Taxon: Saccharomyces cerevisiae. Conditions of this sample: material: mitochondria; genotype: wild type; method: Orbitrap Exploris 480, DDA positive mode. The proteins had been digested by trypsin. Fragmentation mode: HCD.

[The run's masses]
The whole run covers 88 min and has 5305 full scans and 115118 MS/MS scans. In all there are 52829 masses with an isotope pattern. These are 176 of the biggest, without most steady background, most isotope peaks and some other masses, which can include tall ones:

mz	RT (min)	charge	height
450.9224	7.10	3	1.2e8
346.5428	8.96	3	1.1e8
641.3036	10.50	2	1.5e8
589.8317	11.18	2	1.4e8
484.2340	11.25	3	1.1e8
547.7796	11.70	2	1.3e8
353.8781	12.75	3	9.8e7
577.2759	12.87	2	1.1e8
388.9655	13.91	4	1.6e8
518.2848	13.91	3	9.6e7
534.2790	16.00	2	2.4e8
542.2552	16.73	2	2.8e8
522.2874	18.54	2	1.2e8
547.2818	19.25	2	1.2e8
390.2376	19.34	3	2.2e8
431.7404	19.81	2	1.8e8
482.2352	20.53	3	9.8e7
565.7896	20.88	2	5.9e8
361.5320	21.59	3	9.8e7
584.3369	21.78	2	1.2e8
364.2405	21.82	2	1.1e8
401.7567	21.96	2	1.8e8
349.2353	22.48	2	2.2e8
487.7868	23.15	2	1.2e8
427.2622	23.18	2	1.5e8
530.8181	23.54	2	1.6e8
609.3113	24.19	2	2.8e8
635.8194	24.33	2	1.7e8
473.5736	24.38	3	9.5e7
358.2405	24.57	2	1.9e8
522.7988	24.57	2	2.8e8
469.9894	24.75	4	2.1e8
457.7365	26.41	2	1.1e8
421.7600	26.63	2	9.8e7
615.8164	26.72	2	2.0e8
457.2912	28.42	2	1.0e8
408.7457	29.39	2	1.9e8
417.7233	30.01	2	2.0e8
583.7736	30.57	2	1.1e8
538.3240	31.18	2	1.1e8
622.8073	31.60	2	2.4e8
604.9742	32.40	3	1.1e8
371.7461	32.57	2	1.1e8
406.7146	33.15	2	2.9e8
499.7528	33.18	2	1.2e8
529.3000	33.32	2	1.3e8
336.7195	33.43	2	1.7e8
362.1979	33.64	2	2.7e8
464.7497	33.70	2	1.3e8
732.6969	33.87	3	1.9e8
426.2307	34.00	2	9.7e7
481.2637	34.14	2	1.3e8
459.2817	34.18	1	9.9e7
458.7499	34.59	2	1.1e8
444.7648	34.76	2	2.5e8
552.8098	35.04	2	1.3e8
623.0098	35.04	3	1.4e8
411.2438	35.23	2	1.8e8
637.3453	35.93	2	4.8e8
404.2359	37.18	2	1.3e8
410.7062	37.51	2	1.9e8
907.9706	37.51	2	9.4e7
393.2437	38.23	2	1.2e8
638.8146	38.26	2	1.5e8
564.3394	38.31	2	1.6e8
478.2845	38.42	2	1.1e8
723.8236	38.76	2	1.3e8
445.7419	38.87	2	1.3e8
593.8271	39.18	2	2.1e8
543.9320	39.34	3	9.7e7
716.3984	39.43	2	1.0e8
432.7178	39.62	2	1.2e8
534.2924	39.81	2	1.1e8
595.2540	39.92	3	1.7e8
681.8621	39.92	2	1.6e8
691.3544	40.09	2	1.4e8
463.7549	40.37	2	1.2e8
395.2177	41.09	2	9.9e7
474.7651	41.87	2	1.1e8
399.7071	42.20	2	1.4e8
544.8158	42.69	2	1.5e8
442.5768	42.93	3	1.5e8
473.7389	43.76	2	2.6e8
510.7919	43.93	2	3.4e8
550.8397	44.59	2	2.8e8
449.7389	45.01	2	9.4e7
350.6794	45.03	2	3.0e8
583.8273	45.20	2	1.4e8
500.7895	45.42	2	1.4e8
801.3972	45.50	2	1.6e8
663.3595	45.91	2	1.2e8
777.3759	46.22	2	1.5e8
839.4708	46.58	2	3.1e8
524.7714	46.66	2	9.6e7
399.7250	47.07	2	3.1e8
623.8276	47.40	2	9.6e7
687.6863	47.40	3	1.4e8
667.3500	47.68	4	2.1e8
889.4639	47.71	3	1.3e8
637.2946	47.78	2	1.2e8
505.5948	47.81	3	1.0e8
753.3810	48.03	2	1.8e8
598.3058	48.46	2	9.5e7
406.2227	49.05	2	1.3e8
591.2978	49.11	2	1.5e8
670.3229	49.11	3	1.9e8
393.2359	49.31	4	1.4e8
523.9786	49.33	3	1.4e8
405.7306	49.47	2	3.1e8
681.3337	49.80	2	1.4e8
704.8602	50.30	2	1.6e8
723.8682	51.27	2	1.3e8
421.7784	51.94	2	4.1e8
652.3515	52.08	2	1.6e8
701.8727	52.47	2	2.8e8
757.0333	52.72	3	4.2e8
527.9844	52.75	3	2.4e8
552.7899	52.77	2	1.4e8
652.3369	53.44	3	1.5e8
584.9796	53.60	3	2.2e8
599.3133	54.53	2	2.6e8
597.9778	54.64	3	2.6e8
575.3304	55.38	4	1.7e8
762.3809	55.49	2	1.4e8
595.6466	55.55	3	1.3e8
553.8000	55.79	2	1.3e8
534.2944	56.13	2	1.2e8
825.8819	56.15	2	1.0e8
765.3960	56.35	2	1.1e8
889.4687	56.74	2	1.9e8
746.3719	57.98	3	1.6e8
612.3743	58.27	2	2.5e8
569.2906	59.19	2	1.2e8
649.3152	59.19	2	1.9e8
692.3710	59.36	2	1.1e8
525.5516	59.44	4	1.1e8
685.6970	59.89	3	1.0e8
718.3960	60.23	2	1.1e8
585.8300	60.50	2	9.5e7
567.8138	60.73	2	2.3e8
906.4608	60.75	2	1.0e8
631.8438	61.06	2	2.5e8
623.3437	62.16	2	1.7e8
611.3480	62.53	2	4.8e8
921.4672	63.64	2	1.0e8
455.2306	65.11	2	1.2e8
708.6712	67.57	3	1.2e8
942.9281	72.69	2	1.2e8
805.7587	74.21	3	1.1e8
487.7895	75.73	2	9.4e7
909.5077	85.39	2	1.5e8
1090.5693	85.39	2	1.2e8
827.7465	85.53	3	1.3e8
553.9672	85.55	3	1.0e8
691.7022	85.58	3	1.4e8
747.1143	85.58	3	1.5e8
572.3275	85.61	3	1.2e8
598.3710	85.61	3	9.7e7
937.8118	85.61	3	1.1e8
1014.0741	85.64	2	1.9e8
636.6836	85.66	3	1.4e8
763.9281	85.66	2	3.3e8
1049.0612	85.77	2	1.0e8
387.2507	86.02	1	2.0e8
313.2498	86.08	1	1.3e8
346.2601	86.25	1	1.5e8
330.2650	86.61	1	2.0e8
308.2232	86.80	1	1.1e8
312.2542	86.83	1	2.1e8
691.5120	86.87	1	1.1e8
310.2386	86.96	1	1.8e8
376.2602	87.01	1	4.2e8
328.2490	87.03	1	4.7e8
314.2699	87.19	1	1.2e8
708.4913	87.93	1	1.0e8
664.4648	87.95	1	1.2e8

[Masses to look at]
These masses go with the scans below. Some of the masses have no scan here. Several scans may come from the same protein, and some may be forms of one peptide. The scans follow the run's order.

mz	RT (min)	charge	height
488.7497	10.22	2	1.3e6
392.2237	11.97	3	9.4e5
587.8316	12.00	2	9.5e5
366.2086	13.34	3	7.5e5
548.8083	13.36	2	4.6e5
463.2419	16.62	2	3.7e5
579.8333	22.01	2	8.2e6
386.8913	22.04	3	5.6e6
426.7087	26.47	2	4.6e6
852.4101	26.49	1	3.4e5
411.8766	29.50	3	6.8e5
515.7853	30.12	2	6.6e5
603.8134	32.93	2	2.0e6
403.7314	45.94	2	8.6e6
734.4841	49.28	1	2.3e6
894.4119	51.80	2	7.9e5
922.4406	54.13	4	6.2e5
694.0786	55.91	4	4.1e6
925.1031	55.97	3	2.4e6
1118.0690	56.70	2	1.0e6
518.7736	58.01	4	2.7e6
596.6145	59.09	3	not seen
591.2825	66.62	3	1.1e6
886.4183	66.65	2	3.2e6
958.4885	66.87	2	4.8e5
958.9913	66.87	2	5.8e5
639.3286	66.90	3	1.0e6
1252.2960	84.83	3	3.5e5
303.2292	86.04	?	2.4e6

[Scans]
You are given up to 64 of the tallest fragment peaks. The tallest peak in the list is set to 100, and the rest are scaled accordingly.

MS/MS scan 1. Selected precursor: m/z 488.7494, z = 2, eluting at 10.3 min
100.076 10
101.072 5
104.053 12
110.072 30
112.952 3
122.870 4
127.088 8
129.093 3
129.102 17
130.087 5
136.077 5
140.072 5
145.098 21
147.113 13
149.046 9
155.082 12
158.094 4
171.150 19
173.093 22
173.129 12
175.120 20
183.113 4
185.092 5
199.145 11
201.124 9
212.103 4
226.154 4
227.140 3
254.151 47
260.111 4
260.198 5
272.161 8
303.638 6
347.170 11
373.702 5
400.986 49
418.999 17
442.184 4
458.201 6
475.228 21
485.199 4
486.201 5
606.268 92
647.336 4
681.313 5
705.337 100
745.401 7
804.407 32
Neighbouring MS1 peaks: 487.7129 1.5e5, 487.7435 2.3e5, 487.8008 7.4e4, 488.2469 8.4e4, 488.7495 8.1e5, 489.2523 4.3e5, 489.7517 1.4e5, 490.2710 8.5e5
Annotation:
y1 +R	175.120
y3 +GD	347.170
y4 +Q	475.228
y5 +M	606.268
y5^2	303.638
y6 +V	705.337
y7 +V	804.407
b2 +AT	173.093
b3 +V	272.161
y1-17	158.094
y4-17	458.201
b2-18	155.082
b3-18	254.151
a2	145.098
int. VV-28	171.150
int. TV-28	173.129
int. TV-18	183.113
int. VV	199.145
int. TV	201.124
imm Q	101.072
imm M	104.053
Rank 1: ATVVMQGDR
Probability correct: 99%
Lower-ranked matches: none found
Protein: Mitochondrial-processing peptidase subunit alpha (MAS2, P11914)

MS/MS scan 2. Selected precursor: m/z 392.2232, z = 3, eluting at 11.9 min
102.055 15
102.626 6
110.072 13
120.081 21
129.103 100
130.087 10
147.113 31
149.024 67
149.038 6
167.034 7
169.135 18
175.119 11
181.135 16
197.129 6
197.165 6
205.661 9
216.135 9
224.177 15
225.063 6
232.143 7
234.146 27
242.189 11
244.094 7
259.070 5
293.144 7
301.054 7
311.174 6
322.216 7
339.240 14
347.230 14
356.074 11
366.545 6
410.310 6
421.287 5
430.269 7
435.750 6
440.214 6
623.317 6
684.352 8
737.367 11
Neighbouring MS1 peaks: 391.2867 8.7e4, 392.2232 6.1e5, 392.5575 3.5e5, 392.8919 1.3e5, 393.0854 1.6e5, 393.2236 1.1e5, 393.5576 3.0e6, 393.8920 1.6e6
Annotation:
y1 +K	147.113
y2 +S	234.146
y3 +I	347.230
y5 +EM[Oxidation]	623.317
b2 +KI	242.189
b3 +P	339.240
y1-18	129.103
y1-17	130.087
y2-18	216.135
y4-64	430.269
b2-18	224.177
b3-17	322.216
b4-17	421.287
int. PVN	311.174
int. PVNE	440.214
imm E	102.055
Rank 1: KIPVNEM[Oxidation]ISK
Probability correct: 99%
Lower-ranked matches: none found
Protein: Mitochondrial-processing peptidase subunit alpha (MAS2, P11914)

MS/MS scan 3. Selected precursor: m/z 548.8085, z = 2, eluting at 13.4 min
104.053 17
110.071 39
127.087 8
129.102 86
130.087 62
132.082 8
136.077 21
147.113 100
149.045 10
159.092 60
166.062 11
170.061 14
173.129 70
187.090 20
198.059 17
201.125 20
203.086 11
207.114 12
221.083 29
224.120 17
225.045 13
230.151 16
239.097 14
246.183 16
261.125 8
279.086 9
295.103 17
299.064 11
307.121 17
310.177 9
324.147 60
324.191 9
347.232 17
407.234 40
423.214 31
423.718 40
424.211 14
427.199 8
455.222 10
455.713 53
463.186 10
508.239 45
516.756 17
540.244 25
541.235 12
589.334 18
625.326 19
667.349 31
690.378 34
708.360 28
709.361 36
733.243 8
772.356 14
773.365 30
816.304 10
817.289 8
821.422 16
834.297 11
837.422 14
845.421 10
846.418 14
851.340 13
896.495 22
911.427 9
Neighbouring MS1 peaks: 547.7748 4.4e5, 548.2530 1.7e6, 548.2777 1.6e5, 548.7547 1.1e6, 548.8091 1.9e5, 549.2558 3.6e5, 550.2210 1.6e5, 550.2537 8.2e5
Annotation:
y1 +K	147.113
y2 +Y	310.177
y3 +P	407.234
y5 +PY	667.349
y7 +TK	896.495
b2 +SI	201.125
b6	690.378
y1-18	129.102
y1-17	130.087
a2	173.129
imm Y	136.077
Rank 1: SITKPYPYK
Probability correct: 98%
Lower-ranked matches: none found
Protein: Cytochrome c mitochondrial import factor CYC2 (CYC2, P38909)

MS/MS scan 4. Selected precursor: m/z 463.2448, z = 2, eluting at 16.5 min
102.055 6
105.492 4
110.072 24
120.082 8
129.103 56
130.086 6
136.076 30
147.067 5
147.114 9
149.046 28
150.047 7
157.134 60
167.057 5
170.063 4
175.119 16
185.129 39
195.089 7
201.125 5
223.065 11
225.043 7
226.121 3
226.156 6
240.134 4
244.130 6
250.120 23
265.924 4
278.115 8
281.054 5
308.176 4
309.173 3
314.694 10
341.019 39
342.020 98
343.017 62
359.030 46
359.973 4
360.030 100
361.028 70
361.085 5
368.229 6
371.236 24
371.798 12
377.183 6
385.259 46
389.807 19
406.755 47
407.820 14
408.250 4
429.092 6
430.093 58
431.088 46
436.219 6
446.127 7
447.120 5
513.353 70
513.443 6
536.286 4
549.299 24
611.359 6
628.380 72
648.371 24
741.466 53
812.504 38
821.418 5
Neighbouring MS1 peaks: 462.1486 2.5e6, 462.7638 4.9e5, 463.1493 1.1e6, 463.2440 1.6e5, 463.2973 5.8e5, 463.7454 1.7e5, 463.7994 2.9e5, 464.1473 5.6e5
Annotation:
y1 +R	175.119
y4 +SSS	436.219
y5 +L	549.299
y6 +V	648.371
b2 +NY	278.115
b3 +V	377.183
a2	250.120
imm Y	136.076
Rank 1: NYVLSSSR
Probability correct: 50%
Lower-ranked matches: something else (50%)
Protein: Cytochrome c mitochondrial import factor CYC2 (CYC2, P38909), if the peptide is right

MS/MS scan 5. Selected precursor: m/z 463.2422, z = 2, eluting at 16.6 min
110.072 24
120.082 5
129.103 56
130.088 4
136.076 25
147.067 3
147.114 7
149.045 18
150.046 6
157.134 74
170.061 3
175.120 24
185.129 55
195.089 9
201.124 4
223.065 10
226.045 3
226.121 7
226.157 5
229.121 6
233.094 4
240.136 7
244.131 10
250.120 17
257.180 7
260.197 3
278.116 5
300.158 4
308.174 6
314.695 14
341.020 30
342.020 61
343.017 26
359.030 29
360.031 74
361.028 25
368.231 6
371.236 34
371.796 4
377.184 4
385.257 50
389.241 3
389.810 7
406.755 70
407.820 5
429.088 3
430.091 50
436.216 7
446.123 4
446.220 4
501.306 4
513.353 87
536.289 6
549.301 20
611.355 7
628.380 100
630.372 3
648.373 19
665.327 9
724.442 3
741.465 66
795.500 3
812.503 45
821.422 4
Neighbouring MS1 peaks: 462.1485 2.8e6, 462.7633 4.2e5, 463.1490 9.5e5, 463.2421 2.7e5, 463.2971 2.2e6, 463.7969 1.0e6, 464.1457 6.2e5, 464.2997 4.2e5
Annotation:
y1 +R	175.120
y4 +SSS	436.216
y5 +L	549.301
y6 +V	648.373
b2 +NY	278.116
b3 +V	377.184
a2	250.120
imm Y	136.076
Rank 1: NYVLSSSR
Probability correct: 50%
Lower-ranked matches: something else (50%)
Protein: Cytochrome c mitochondrial import factor CYC2 (CYC2, P38909), if the peptide is right

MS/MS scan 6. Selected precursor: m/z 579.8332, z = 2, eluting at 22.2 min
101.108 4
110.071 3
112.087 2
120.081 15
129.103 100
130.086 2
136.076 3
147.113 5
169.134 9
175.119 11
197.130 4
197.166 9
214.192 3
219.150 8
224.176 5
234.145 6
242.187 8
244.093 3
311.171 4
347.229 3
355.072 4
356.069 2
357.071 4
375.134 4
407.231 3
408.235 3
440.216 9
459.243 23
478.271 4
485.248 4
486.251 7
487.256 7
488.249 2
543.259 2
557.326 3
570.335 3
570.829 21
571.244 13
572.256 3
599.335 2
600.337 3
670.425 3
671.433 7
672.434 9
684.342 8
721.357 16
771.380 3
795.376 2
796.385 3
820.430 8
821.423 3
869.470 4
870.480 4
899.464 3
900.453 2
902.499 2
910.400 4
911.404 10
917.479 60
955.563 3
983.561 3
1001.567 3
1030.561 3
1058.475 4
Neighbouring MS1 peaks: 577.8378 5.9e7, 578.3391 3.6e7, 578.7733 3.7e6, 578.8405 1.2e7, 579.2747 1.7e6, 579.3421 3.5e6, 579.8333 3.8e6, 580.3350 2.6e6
Compared with scan 2, the neutral mass is about 16.00 Da lighter. The peaks in common include that scan's b2, y1, y2 and y3.
Annotation:
y1 +K	147.113
y2 +S	234.145
y3 +I	347.229
y4 +M	478.271
y6 +NE	721.357
y7 +V	820.430
y8 +P	917.479
y8^2	459.243
y9 +I	1030.561
b2 +KI	242.187
y1-18	129.103
y1-17	130.086
y8-18	899.464
y8-17	900.453
b2-18	224.176
a1	101.108
a2	214.192
prec-18^2	570.829
int. PVN	311.171
int. NEM	375.134
int. PVNE	440.216
int. PVNEMI	684.342
Rank 1: KIPVNEMISK
Probability correct: 99%
Lower-ranked matches: none found
Protein: Mitochondrial-processing peptidase subunit alpha (MAS2, P11914)

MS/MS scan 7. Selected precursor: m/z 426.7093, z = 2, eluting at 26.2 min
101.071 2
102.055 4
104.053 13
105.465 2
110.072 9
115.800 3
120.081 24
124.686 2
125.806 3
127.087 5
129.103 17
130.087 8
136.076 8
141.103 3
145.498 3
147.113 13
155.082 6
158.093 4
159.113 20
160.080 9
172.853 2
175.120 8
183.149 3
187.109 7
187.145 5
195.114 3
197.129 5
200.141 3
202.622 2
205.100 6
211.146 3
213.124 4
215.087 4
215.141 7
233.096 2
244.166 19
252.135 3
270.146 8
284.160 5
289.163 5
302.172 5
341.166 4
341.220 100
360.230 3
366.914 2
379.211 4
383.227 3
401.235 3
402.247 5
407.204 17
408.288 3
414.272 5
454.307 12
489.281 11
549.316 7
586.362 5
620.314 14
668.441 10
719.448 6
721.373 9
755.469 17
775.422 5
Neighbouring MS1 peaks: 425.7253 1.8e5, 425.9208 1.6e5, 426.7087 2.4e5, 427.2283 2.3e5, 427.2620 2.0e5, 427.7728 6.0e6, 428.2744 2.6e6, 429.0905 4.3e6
Annotation:
y1 +R	175.120
y3 +GG	289.163
y4 +L	402.247
y5 +S	489.281
y6 +M	620.314
y7 +T	721.373
b2 +MT	233.096
y1-17	158.093
b2-18	215.087
a2	205.100
imm M	104.053
Rank 1: MTMSLGGR
Probability correct: 99%
Lower-ranked matches: none found
Protein: Mitochondrial inner membrane m-AAA protease component YTA12 (YTA12, P40341)

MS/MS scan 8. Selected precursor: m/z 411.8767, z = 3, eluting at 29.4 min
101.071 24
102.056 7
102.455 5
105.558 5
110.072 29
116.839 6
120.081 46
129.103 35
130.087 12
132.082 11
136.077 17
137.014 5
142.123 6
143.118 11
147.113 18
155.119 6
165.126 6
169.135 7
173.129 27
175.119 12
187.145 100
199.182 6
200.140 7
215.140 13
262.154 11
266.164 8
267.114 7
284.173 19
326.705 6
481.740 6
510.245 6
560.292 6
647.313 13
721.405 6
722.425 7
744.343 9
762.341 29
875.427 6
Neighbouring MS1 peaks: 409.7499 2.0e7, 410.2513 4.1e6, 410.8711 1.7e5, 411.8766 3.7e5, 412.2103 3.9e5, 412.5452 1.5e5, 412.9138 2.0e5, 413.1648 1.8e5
Annotation:
y1 +K	147.113
y2 +H	284.173
y4 +FE	560.292
y5 +S	647.313
y6 +D	762.341
y7 +I	875.427
y8^2 +S	481.740
y9^2 +G	510.245
b2 +TI	215.140
y1-18	129.103
y1-17	130.087
y2-18	266.164
y6-18	744.343
a2	187.145
imm E	102.056
imm H	110.072
imm F	120.081
Rank 1: TIGSIDSFEHK
Probability correct: 99%
Lower-ranked matches: none found
Protein: Mitochondrial inner membrane m-AAA protease component YTA12 (YTA12, P40341)

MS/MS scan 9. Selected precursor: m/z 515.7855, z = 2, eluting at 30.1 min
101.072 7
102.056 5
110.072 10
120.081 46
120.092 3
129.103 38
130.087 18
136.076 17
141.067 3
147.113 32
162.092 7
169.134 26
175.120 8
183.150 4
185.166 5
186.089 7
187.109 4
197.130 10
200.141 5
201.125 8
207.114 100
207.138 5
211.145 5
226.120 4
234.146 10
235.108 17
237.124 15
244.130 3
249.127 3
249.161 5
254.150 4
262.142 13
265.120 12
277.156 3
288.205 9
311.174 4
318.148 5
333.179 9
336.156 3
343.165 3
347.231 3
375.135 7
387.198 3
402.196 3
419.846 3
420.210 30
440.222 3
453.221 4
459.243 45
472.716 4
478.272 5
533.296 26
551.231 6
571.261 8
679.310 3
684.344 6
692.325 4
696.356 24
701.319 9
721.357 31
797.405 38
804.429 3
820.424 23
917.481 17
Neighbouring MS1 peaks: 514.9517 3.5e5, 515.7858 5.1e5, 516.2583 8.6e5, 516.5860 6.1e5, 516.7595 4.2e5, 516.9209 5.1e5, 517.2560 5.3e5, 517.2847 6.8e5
Against scan 6, the neutral mass is about 128.10 Da lighter. Shared peaks include that scan's y1, y2, y3, y4, y6, y7, y8 and y8^2.
Annotation:
y1 +K	147.113
y2 +S	234.146
y3 +I	347.231
y4 +M	478.272
y6 +NE	721.357
y7 +V	820.424
y8 +P	917.481
y8^2	459.243
b2 +IP	211.145
b6	684.344
y1-18	129.103
y1-17	130.087
a2	183.150
int. PVN	311.174
int. VNE	343.165
int. NEM	375.135
int. PVNEM	571.261
imm E	102.056
Rank 1: IPVNEMISK
Probability correct: 99%
Lower-ranked matches: none found
Protein: Mitochondrial-processing peptidase subunit alpha (MAS2, P11914)
Looks chimeric with: SFTYISADK, 2+, precursor 516.26. Ions: b2 235.108, y2 262.142, y3 333.179, b3 336.156, y4 420.210, y5 533.296, y6 696.356, y7 797.405

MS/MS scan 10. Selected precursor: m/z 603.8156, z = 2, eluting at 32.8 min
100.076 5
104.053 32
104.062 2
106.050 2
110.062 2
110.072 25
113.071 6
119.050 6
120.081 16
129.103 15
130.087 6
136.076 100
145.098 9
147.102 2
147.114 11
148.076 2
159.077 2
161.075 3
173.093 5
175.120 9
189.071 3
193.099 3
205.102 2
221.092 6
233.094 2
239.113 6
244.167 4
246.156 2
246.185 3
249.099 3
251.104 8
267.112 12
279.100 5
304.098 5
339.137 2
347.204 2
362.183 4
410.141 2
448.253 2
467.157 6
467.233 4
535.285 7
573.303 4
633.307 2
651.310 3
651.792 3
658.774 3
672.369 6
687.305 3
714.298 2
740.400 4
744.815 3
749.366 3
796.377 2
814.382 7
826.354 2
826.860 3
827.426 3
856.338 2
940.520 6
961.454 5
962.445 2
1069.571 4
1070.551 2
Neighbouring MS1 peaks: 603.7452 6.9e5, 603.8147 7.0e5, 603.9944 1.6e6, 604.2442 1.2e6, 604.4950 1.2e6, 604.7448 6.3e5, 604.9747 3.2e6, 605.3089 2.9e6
Annotation:
y1 +K	147.114
y2 +V	246.185
y6	740.400
y7 +S	827.426
y8 +L	940.520
y9 +E	1069.571
y9^2	535.285
b2 +HE	267.112
b4 +LS	467.233
b6 +PS	651.310
b7 +Y	814.382
b8 +F	961.454
y1-18	129.103
y1-17	130.087
b2-18	249.099
b3-18	362.183
b6-18	633.307
b7-18	796.377
a2	239.113
int. SY-18	233.094
int. SY	251.104
imm H	110.072
imm F	120.081
imm Y	136.076
Rank 1: HELSPSYFVK
Probability correct: 99%
Lower-ranked matches: none found
Protein: Cytochrome c mitochondrial import factor CYC2 (CYC2, P38909)

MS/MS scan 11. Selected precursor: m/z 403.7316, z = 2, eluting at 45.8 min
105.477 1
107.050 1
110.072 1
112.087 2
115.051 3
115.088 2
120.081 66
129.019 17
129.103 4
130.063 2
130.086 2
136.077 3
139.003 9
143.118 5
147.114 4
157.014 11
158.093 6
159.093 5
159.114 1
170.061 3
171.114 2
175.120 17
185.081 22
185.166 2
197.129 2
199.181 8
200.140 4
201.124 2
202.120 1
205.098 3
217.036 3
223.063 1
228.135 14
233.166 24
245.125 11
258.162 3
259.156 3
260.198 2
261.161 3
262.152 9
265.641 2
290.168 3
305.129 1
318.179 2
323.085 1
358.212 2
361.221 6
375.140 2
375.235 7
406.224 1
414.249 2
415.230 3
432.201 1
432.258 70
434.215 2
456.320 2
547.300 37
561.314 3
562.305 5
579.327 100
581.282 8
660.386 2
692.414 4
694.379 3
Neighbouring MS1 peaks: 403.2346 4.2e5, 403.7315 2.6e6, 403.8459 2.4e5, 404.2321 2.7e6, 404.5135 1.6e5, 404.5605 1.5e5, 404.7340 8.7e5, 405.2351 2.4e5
Annotation:
y1 +R	175.120
y2 +S	262.152
y3 +L	375.235
y4 +G	432.258
y5 +F	579.327
y5^2	290.168
y6 +I	692.414
b2 +GG	115.051
b3 +I	228.135
y1-17	158.093
y2-17	245.125
y3-17	358.212
y4-18	414.249
y4-17	415.230
y5-18	561.314
y5-17	562.305
a3	200.140
int. GI-28	143.118
int. GI	171.114
int. LS	201.124
int. FG	205.098
int. IF-28	233.166
int. IF	261.161
imm R-17	112.087
imm F	120.081
Rank 1: GGIFGLSR
Probability correct: 99%
Lower-ranked matches: none found
Protein: Mitochondrial inner membrane m-AAA protease component YTA12 (YTA12, P40341)

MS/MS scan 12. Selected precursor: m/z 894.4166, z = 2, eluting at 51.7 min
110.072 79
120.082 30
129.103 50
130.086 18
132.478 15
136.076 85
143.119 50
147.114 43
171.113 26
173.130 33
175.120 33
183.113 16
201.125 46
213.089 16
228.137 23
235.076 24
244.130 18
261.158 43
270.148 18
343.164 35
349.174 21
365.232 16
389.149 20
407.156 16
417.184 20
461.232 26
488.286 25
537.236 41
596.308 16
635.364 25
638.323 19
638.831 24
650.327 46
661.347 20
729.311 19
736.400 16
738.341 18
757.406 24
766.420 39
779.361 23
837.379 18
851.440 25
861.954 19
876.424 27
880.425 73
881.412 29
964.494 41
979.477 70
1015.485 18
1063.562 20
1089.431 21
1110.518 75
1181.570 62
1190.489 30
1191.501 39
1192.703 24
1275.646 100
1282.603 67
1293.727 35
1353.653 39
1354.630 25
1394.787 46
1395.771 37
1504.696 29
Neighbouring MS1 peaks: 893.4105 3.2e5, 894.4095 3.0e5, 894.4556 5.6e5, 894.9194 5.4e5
Annotation:
y1 +K	147.114
y3 +SD	349.174
y5 +GM	537.236
y6 +L	650.327
y7 +E	779.361
y8 +T	880.425
y9 +V	979.477
y10 +M	1110.518
y11 +A	1181.570
y12 +T	1282.603
y13 +A	1353.653
b2 +VT	201.125
y1-18	129.103
y1-17	130.086
y2-18	244.130
b2-18	183.113
b3-18	270.148
b4-18	417.184
a2	173.130
Rank 1: VTSM[Oxidation]ATAMVTELGMSDK
Probability correct: 99%
Lower-ranked matches: none found
Protein: Mitochondrial inner membrane m-AAA protease component YTA12 (YTA12, P40341)

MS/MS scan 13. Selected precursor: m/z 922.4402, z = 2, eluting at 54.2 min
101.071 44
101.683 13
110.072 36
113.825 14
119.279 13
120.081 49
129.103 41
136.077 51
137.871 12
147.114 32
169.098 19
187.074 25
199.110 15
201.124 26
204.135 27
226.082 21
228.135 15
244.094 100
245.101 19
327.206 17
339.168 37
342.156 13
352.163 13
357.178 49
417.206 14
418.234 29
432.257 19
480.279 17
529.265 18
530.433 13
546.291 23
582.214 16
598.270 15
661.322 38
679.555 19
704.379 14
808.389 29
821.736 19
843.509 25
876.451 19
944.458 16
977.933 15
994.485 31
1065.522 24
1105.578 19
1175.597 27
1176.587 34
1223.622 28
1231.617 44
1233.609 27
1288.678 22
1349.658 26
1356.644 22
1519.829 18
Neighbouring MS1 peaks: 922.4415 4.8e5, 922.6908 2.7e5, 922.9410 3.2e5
Annotation:
y1 +K	147.114
y2 +G	204.135
y4 +DV	418.234
y5 +Q	546.291
y6 +N[Deamidated]	661.322
y7 +F	808.389
y9 +SV	994.485
y10 +A	1065.522
y12 +YQ	1356.644
b2 +EN	244.094
b3 +L	357.178
y1-18	129.103
y5-17	529.265
y11-18	1175.597
b2-18	226.082
b3-18	339.168
int. NL	228.135
imm Q	101.071
imm F	120.081
imm Y	136.077
Rank 1: ENLMYQASVFN[Deamidated]QDVGK
Probability correct: 90%
Lower-ranked matches: none found
Protein: Mitochondrial-processing peptidase subunit alpha (MAS2, P11914)

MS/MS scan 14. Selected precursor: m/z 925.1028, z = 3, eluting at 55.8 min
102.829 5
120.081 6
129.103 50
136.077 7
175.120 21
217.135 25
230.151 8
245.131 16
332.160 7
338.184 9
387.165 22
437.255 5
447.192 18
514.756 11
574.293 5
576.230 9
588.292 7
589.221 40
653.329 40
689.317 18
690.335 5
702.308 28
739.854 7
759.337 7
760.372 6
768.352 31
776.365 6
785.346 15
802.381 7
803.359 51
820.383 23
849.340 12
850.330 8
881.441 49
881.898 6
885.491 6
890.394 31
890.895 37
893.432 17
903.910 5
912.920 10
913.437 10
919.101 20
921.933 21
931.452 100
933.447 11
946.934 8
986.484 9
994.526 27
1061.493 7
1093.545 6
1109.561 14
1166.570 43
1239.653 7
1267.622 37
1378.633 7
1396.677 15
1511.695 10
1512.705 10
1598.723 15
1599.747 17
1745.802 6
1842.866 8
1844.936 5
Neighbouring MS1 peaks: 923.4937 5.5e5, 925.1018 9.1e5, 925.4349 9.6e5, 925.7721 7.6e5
Annotation:
y1 +R	175.120
y2 +Y	338.184
y3 +V	437.255
y5 +SE	653.329
y6 +D	768.352
y7 +I	881.441
y8 +I	994.526
y9 +D	1109.561
y10 +G	1166.570
y11 +T	1267.622
y12 +E	1396.677
y13 +D	1511.695
y14 +S	1598.723
y15 +F	1745.802
y16 +P	1842.866
y16^2	921.933
b3 +RDD	387.165
b5 +SD	589.221
b6 +L	702.308
b7 +T	803.359
b8 +K	931.452
b9^2 +P	514.756
b10^2 +F	588.292
b12^2 +SD	689.317
b16^2	890.394
b17^2 +I	946.934
y16-18^2	912.920
b7-18	785.346
b8-18	913.437
prec-18^3	919.101
int. PF-28	217.135
int. TK	230.151
int. PF	245.131
int. PFS	332.160
int. PFSD	447.192
int. PFSDE	576.230
imm F	120.081
imm Y	136.077
b16^2+i	890.895
y13+i	1512.705
Rank 1: RDDSDLTKPFSDETGDIIDSEVYR
Probability correct: 99%
Lower-ranked matches: none found
Protein: Mitochondrial inner membrane m-AAA protease component YTA12 (YTA12, P40341)

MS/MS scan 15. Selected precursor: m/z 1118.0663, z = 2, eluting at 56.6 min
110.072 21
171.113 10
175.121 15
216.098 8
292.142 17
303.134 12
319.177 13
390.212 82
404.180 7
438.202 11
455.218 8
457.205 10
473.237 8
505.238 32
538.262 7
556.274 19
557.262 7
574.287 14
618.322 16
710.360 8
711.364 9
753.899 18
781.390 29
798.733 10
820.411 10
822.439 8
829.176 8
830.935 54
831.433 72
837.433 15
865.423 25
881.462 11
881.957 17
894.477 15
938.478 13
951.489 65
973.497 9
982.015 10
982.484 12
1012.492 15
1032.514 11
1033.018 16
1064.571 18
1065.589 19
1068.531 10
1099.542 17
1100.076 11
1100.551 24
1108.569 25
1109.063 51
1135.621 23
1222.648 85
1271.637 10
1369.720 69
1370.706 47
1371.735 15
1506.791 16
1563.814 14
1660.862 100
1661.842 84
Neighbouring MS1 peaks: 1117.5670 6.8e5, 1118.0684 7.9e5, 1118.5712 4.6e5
Annotation:
y1 +R	175.121
y3 +GS	319.177
y4 +A	390.212
y5 +D	505.238
y6 +I	618.322
y7 +Y	781.390
y8 +L	894.477
y9 +G	951.489
y10 +L	1064.571
y11 +A	1135.621
y12 +S	1222.648
y13 +F	1369.720
y14 +H	1506.791
y14^2	753.899
y15 +G	1563.814
y16 +P	1660.862
y16^2	830.935
y17^2 +T	881.462
y18^2 +N	938.478
y20^2 +TS	1032.514
b2 +VA	171.113
b5 +TSN	473.237
b6 +T	574.287
b9 +PGH	865.423
b10 +F	1012.492
b11 +S	1099.542
y19-17^2	973.497
b5-18	455.218
b6-18	556.274
b6-17	557.262
b8-18	710.360
a9	837.433
prec-18^2	1108.569
prec-17^2	1109.063
int. NT	216.098
int. PGH	292.142
int. TSN	303.134
int. TSNT	404.180
imm H	110.072
b8-18+i	711.364
y16^2+i	831.433
y17^2+i	881.957
y20^2+i	1033.018
b11+i	1100.551
Rank 1: VATSNTPGHFSALGLYIDAGSR with an M+1 precursor
Probability correct: 99%
Lower-ranked matches: none found
Protein: Mitochondrial-processing peptidase subunit alpha (MAS2, P11914)

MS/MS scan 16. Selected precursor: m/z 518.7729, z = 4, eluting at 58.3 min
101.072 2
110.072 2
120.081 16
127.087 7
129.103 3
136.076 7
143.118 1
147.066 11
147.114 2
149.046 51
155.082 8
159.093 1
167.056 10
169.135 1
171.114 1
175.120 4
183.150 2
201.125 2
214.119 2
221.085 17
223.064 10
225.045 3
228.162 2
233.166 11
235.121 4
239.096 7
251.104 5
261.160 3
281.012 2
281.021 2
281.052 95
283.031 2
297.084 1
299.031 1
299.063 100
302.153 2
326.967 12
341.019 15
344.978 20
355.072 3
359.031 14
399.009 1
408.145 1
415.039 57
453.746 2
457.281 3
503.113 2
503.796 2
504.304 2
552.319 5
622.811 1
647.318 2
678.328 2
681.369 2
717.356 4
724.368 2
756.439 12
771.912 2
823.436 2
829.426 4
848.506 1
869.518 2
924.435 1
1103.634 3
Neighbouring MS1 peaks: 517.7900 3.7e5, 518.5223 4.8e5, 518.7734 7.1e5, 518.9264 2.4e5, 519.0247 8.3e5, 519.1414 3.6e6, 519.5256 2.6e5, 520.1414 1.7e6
Annotation:
y1 +R	175.120
y6	756.439
y7 +L	869.518
y8^2 +H	503.796
y9 +P	1103.634
y9^2	552.319
y12^2 +YEF	771.912
y13^2 +D	829.426
b2 +GP	155.082
b3 +F	302.153
y11-18^2	681.369
a2	127.087
imm H	110.072
imm F	120.081
imm Y	136.076
Rank 1: GPFIDYEFPHLPNELKR
Probability correct: 90%
Lower-ranked matches: none found
Protein: Cytochrome c mitochondrial import factor CYC2 (CYC2, P38909)

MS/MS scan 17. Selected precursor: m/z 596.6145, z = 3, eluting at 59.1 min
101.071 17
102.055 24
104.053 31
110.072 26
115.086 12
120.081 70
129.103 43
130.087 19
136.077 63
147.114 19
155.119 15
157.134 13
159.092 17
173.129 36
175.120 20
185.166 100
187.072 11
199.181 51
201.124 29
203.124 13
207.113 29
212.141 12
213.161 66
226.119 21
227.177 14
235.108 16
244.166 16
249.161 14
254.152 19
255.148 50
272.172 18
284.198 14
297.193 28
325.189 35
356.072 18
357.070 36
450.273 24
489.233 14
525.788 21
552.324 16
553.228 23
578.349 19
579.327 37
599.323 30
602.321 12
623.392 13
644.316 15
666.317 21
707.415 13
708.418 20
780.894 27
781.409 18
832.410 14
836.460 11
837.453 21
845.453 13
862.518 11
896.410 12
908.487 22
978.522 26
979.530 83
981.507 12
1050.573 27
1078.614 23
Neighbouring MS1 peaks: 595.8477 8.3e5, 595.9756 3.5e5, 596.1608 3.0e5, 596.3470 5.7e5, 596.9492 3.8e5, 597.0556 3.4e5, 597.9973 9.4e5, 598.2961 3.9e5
Annotation:
y1 +K	147.114
y5	553.228
y6 +L	666.317
y8 +TE	896.410
b2 +VT	201.124
y1-18	129.103
y1-17	130.087
y6-64	602.321
y8-64	832.410
y9-18^2	489.233
b7-18	644.316
a2	173.129
imm E	102.055
imm M	104.053
Rank 1: VTSMATAMVTELGM[Oxidation]SDK
Probability correct: 90%
Lower-ranked matches: none found
Protein: Mitochondrial inner membrane m-AAA protease component YTA12 (YTA12, P40341)

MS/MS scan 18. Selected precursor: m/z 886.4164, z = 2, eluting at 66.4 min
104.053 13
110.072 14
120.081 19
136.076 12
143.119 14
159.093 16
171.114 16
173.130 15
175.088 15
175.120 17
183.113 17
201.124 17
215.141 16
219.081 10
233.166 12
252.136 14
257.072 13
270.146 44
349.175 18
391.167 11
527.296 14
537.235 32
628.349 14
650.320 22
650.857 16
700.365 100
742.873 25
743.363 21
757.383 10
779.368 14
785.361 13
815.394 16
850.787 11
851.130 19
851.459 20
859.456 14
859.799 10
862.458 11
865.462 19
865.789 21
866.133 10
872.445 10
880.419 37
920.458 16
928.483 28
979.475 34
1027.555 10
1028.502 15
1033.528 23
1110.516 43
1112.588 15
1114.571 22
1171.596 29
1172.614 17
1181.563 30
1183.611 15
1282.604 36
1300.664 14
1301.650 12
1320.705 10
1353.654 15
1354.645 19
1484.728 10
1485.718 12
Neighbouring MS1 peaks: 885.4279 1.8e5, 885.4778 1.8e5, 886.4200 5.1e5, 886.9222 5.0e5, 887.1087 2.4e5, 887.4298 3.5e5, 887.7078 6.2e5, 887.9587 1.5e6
Compared with scan 12, this peptide measures about 16.00 Da lighter. The peaks in common include scan 12's y6, y7, y8, y9, y10, y11, y12 and y13.
Annotation:
y3 +SDK	349.175
y5 +GM	537.235
y6 +L	650.320
y7 +E	779.368
y8 +T	880.419
y9 +V	979.475
y10 +M	1110.516
y11 +A	1181.563
y12 +T	1282.604
y13 +A	1353.654
b2 +VT	201.124
b2-18	183.113
b3-18	270.146
a2	173.130
int. TSMA	391.167
imm M	104.053
Rank 1: VTSMATAMVTELGMSDK
Probability correct: 90%
Lower-ranked matches: none found
Protein: Mitochondrial inner membrane m-AAA protease component YTA12 (YTA12, P40341)

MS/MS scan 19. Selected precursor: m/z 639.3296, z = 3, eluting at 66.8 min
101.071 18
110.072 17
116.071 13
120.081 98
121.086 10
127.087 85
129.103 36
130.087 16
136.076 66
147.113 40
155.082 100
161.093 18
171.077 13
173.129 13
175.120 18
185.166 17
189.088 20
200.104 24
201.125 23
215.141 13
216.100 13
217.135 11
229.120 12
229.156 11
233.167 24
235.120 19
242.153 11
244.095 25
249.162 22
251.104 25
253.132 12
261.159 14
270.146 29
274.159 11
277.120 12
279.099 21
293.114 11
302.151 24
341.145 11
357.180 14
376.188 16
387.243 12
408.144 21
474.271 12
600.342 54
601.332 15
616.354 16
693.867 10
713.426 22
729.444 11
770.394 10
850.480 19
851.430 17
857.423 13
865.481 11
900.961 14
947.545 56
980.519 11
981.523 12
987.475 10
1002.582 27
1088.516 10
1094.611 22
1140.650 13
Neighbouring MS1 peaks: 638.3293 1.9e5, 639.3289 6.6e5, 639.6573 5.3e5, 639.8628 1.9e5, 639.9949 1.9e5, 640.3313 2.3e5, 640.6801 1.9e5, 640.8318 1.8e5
Relative to scan 16, the neutral mass is about 156.10 Da lighter. The peaks in common include that scan's b2 and b3. Moved by the same mass, divided by the ion's charge: scan 16's y6 to 600.342 (y5 here), y7 to 713.426 (y6 here), y9 to 947.545 (y8 here), y9^2 to 474.271 (y8^2 here), y12^2 to 693.867 (y11^2 here).
Annotation:
y1 +K	147.113
y5	600.342
y6 +L	713.426
y7 +H	850.480
y8 +P	947.545
y8^2	474.271
y9 +F	1094.611
y11^2 +YE	693.867
b2 +GP	155.082
b3 +F	302.151
y1-18	129.103
y1-17	130.087
a2	127.087
a3	274.159
int. ID-28	201.125
int. NE-28	216.100
int. ID	229.120
int. FI-28	233.167
int. PH	235.120
int. NE	244.095
int. DY-28	251.104
int. FI	261.159
int. EF	277.120
int. DY	279.099
int. YE	293.114
int. PNE	341.145
int. NEL	357.180
int. FID	376.188
int. DYE	408.144
imm H	110.072
imm F	120.081
imm Y	136.076
imm F+i	121.086
Rank 1: GPFIDYEFPHLPNELK
Probability correct: 99%
Lower-ranked matches: none found
Protein: Cytochrome c mitochondrial import factor CYC2 (CYC2, P38909)

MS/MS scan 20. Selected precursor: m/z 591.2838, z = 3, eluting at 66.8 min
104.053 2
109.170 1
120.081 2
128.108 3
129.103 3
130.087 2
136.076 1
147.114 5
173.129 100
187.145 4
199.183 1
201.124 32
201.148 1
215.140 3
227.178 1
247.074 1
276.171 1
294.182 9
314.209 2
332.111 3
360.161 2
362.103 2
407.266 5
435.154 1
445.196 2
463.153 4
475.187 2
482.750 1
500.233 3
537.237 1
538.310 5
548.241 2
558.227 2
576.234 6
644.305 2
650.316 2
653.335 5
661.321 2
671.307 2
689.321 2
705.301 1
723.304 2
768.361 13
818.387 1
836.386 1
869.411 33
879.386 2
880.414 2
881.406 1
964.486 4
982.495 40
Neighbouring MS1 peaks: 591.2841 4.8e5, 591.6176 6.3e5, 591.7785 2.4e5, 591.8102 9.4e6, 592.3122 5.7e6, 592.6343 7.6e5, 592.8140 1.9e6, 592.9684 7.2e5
The same neutral mass as scan 18, at another charge and at about the same time. Recurring here: scan 18's b2, y5, y6 and y8.
Annotation:
y1 +K	147.114
y5	537.237
y6 +L	650.316
y8 +TE	880.414
b2 +VT	201.124
y1-18	129.103
y1-17	130.087
b7-18	644.305
a2	173.129
imm M	104.053
Rank 1: VTSMATAMVTELGMSDK
Probability correct: 90%
Lower-ranked matches: none found
Protein: Mitochondrial inner membrane m-AAA protease component YTA12 (YTA12, P40341)

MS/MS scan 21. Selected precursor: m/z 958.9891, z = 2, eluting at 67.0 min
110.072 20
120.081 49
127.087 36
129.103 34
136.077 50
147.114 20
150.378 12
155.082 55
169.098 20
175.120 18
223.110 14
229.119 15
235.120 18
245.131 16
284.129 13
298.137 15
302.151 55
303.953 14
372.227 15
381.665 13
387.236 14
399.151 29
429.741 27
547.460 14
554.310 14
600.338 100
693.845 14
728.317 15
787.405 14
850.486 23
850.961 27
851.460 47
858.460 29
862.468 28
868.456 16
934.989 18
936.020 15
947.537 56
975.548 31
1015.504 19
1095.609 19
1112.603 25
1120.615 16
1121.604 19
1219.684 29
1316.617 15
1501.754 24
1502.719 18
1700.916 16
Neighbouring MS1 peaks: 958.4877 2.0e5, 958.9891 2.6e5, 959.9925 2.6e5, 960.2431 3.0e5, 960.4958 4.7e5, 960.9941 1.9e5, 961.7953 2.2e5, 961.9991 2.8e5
Annotation:
y1 +K	147.114
y5	600.338
y7 +HL	850.486
y8 +P	947.537
y11^2 +YEF	693.845
y12 +D	1501.754
b2 +GP	155.082
b3 +F	302.151
b11	1316.617
y1-18	129.103
a2	127.087
int. ID	229.119
int. PH	235.120
int. PF	245.131
imm H	110.072
imm F	120.081
imm Y	136.077
Rank 1: GPFIDYEFPHLPNELK with an M+1 precursor
Probability correct: 99%
Lower-ranked matches: none found
Protein: Cytochrome c mitochondrial import factor CYC2 (CYC2, P38909)

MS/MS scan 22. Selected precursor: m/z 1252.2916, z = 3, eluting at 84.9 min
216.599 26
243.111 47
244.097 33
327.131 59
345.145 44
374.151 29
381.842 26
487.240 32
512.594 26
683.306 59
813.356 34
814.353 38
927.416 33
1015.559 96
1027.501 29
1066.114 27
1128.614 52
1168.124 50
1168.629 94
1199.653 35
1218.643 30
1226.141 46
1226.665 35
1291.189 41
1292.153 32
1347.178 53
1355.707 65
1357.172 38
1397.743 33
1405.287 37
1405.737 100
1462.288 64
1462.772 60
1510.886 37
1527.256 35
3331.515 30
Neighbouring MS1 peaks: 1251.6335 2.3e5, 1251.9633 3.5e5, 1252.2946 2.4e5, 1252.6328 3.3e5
Annotation:
y10	1128.614
y11 +A	1199.653
y14 +VVL	1510.886
y19^2	1015.559
y22^2 +GFT	1168.124
y24^2 +MD	1291.189
y25^2 +E	1355.707
y28^2 +MLV	1527.256
b2 +EN	244.097
b3 +T	345.145
y25-17^2	1347.178
b3-18	327.131
b6-18	683.306
b7-18	814.353
b8-18	927.416
b9-17	1027.501
y22^2+i	1168.629
Rank 1: ENTLN[Deamidated]QMLVEMDGFTPADHVVVLAGTNRPDILDK with an M+1 precursor
Probability correct: 45%
Lower-ranked matches: ENTLNQ[Deamidated]MLVEMDGFTPADHVVVLAGTNRPDILDK with an M+1 precursor (10%); ENTLNQMLVEMDGFTPADHVVVLAGTNRPDILDK with an M+2 precursor (5%); something else (40%)
Deamidation and a 13C precursor both add about 1 Da.
Protein: Mitochondrial inner membrane m-AAA protease component YTA12 (YTA12, P40341), if the peptide is right

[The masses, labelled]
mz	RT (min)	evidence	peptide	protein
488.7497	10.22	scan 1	ATVVMQGDR	MAS2
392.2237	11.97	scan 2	KIPVNEM[Oxidation]ISK	MAS2
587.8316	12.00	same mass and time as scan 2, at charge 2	KIPVNEM[Oxidation]ISK	MAS2
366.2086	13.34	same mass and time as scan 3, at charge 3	SITKPYPYK	CYC2
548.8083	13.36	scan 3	SITKPYPYK	CYC2
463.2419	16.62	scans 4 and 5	NYVLSSSR (uncertain)	CYC2, if the peptide is right
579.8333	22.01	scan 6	KIPVNEMISK	MAS2
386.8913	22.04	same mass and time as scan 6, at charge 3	KIPVNEMISK	MAS2
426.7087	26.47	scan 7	MTMSLGGR	YTA12
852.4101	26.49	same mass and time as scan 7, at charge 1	MTMSLGGR	YTA12
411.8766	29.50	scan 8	TIGSIDSFEHK	YTA12
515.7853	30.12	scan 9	IPVNEMISK	MAS2
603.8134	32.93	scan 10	HELSPSYFVK	CYC2
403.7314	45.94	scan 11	GGIFGLSR	YTA12
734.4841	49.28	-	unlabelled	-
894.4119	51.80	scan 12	VTSM[Oxidation]ATAMVTELGMSDK	YTA12
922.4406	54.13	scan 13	ENLMYQASVFN[Deamidated]QDVGK	MAS2
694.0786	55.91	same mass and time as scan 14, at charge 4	RDDSDLTKPFSDETGDIIDSEVYR	YTA12
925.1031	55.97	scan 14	RDDSDLTKPFSDETGDIIDSEVYR	YTA12
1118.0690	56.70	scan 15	VATSNTPGHFSALGLYIDAGSR with an M+1 precursor	MAS2
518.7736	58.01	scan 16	GPFIDYEFPHLPNELKR	CYC2
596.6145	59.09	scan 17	VTSMATAMVTELGM[Oxidation]SDK	YTA12
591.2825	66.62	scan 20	VTSMATAMVTELGMSDK	YTA12
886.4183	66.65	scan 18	VTSMATAMVTELGMSDK	YTA12
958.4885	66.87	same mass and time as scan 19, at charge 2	GPFIDYEFPHLPNELK	CYC2
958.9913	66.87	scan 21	GPFIDYEFPHLPNELK with an M+1 precursor	CYC2
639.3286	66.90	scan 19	GPFIDYEFPHLPNELK	CYC2
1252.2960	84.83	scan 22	ENTLN[Deamidated]QMLVEMDGFTPADHVVVLAGTNRPDILDK with an M+1 precursor (only a guess)	YTA12, if the peptide is right
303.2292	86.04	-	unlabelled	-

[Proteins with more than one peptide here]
- Scans 1, 2, 6, 9, 13 and 15: 5 peptides of Mitochondrial-processing peptidase subunit alpha (MAS2, P11914). These scans cover residues 30-51, 98-113, 402-411 and 442-450 of its 482 residues.
- Scans 3, 10, 16, 19 and 21: 4 peptides of Cytochrome c mitochondrial import factor CYC2 (CYC2, P38909). These scans cover residues 58-67, 176-192 and 298-306 of its 366 residues. Scans 4 and 5 may belong here too.
- Scans 7, 8, 11, 12, 14, 17, 18 and 20: 5 peptides of Mitochondrial inner membrane m-AAA protease component YTA12 (YTA12, P40341). These scans cover residues 255-265, 324-331, 665-672, 693-709 and 718-741 of its 825 residues. Scan 22 may belong here too.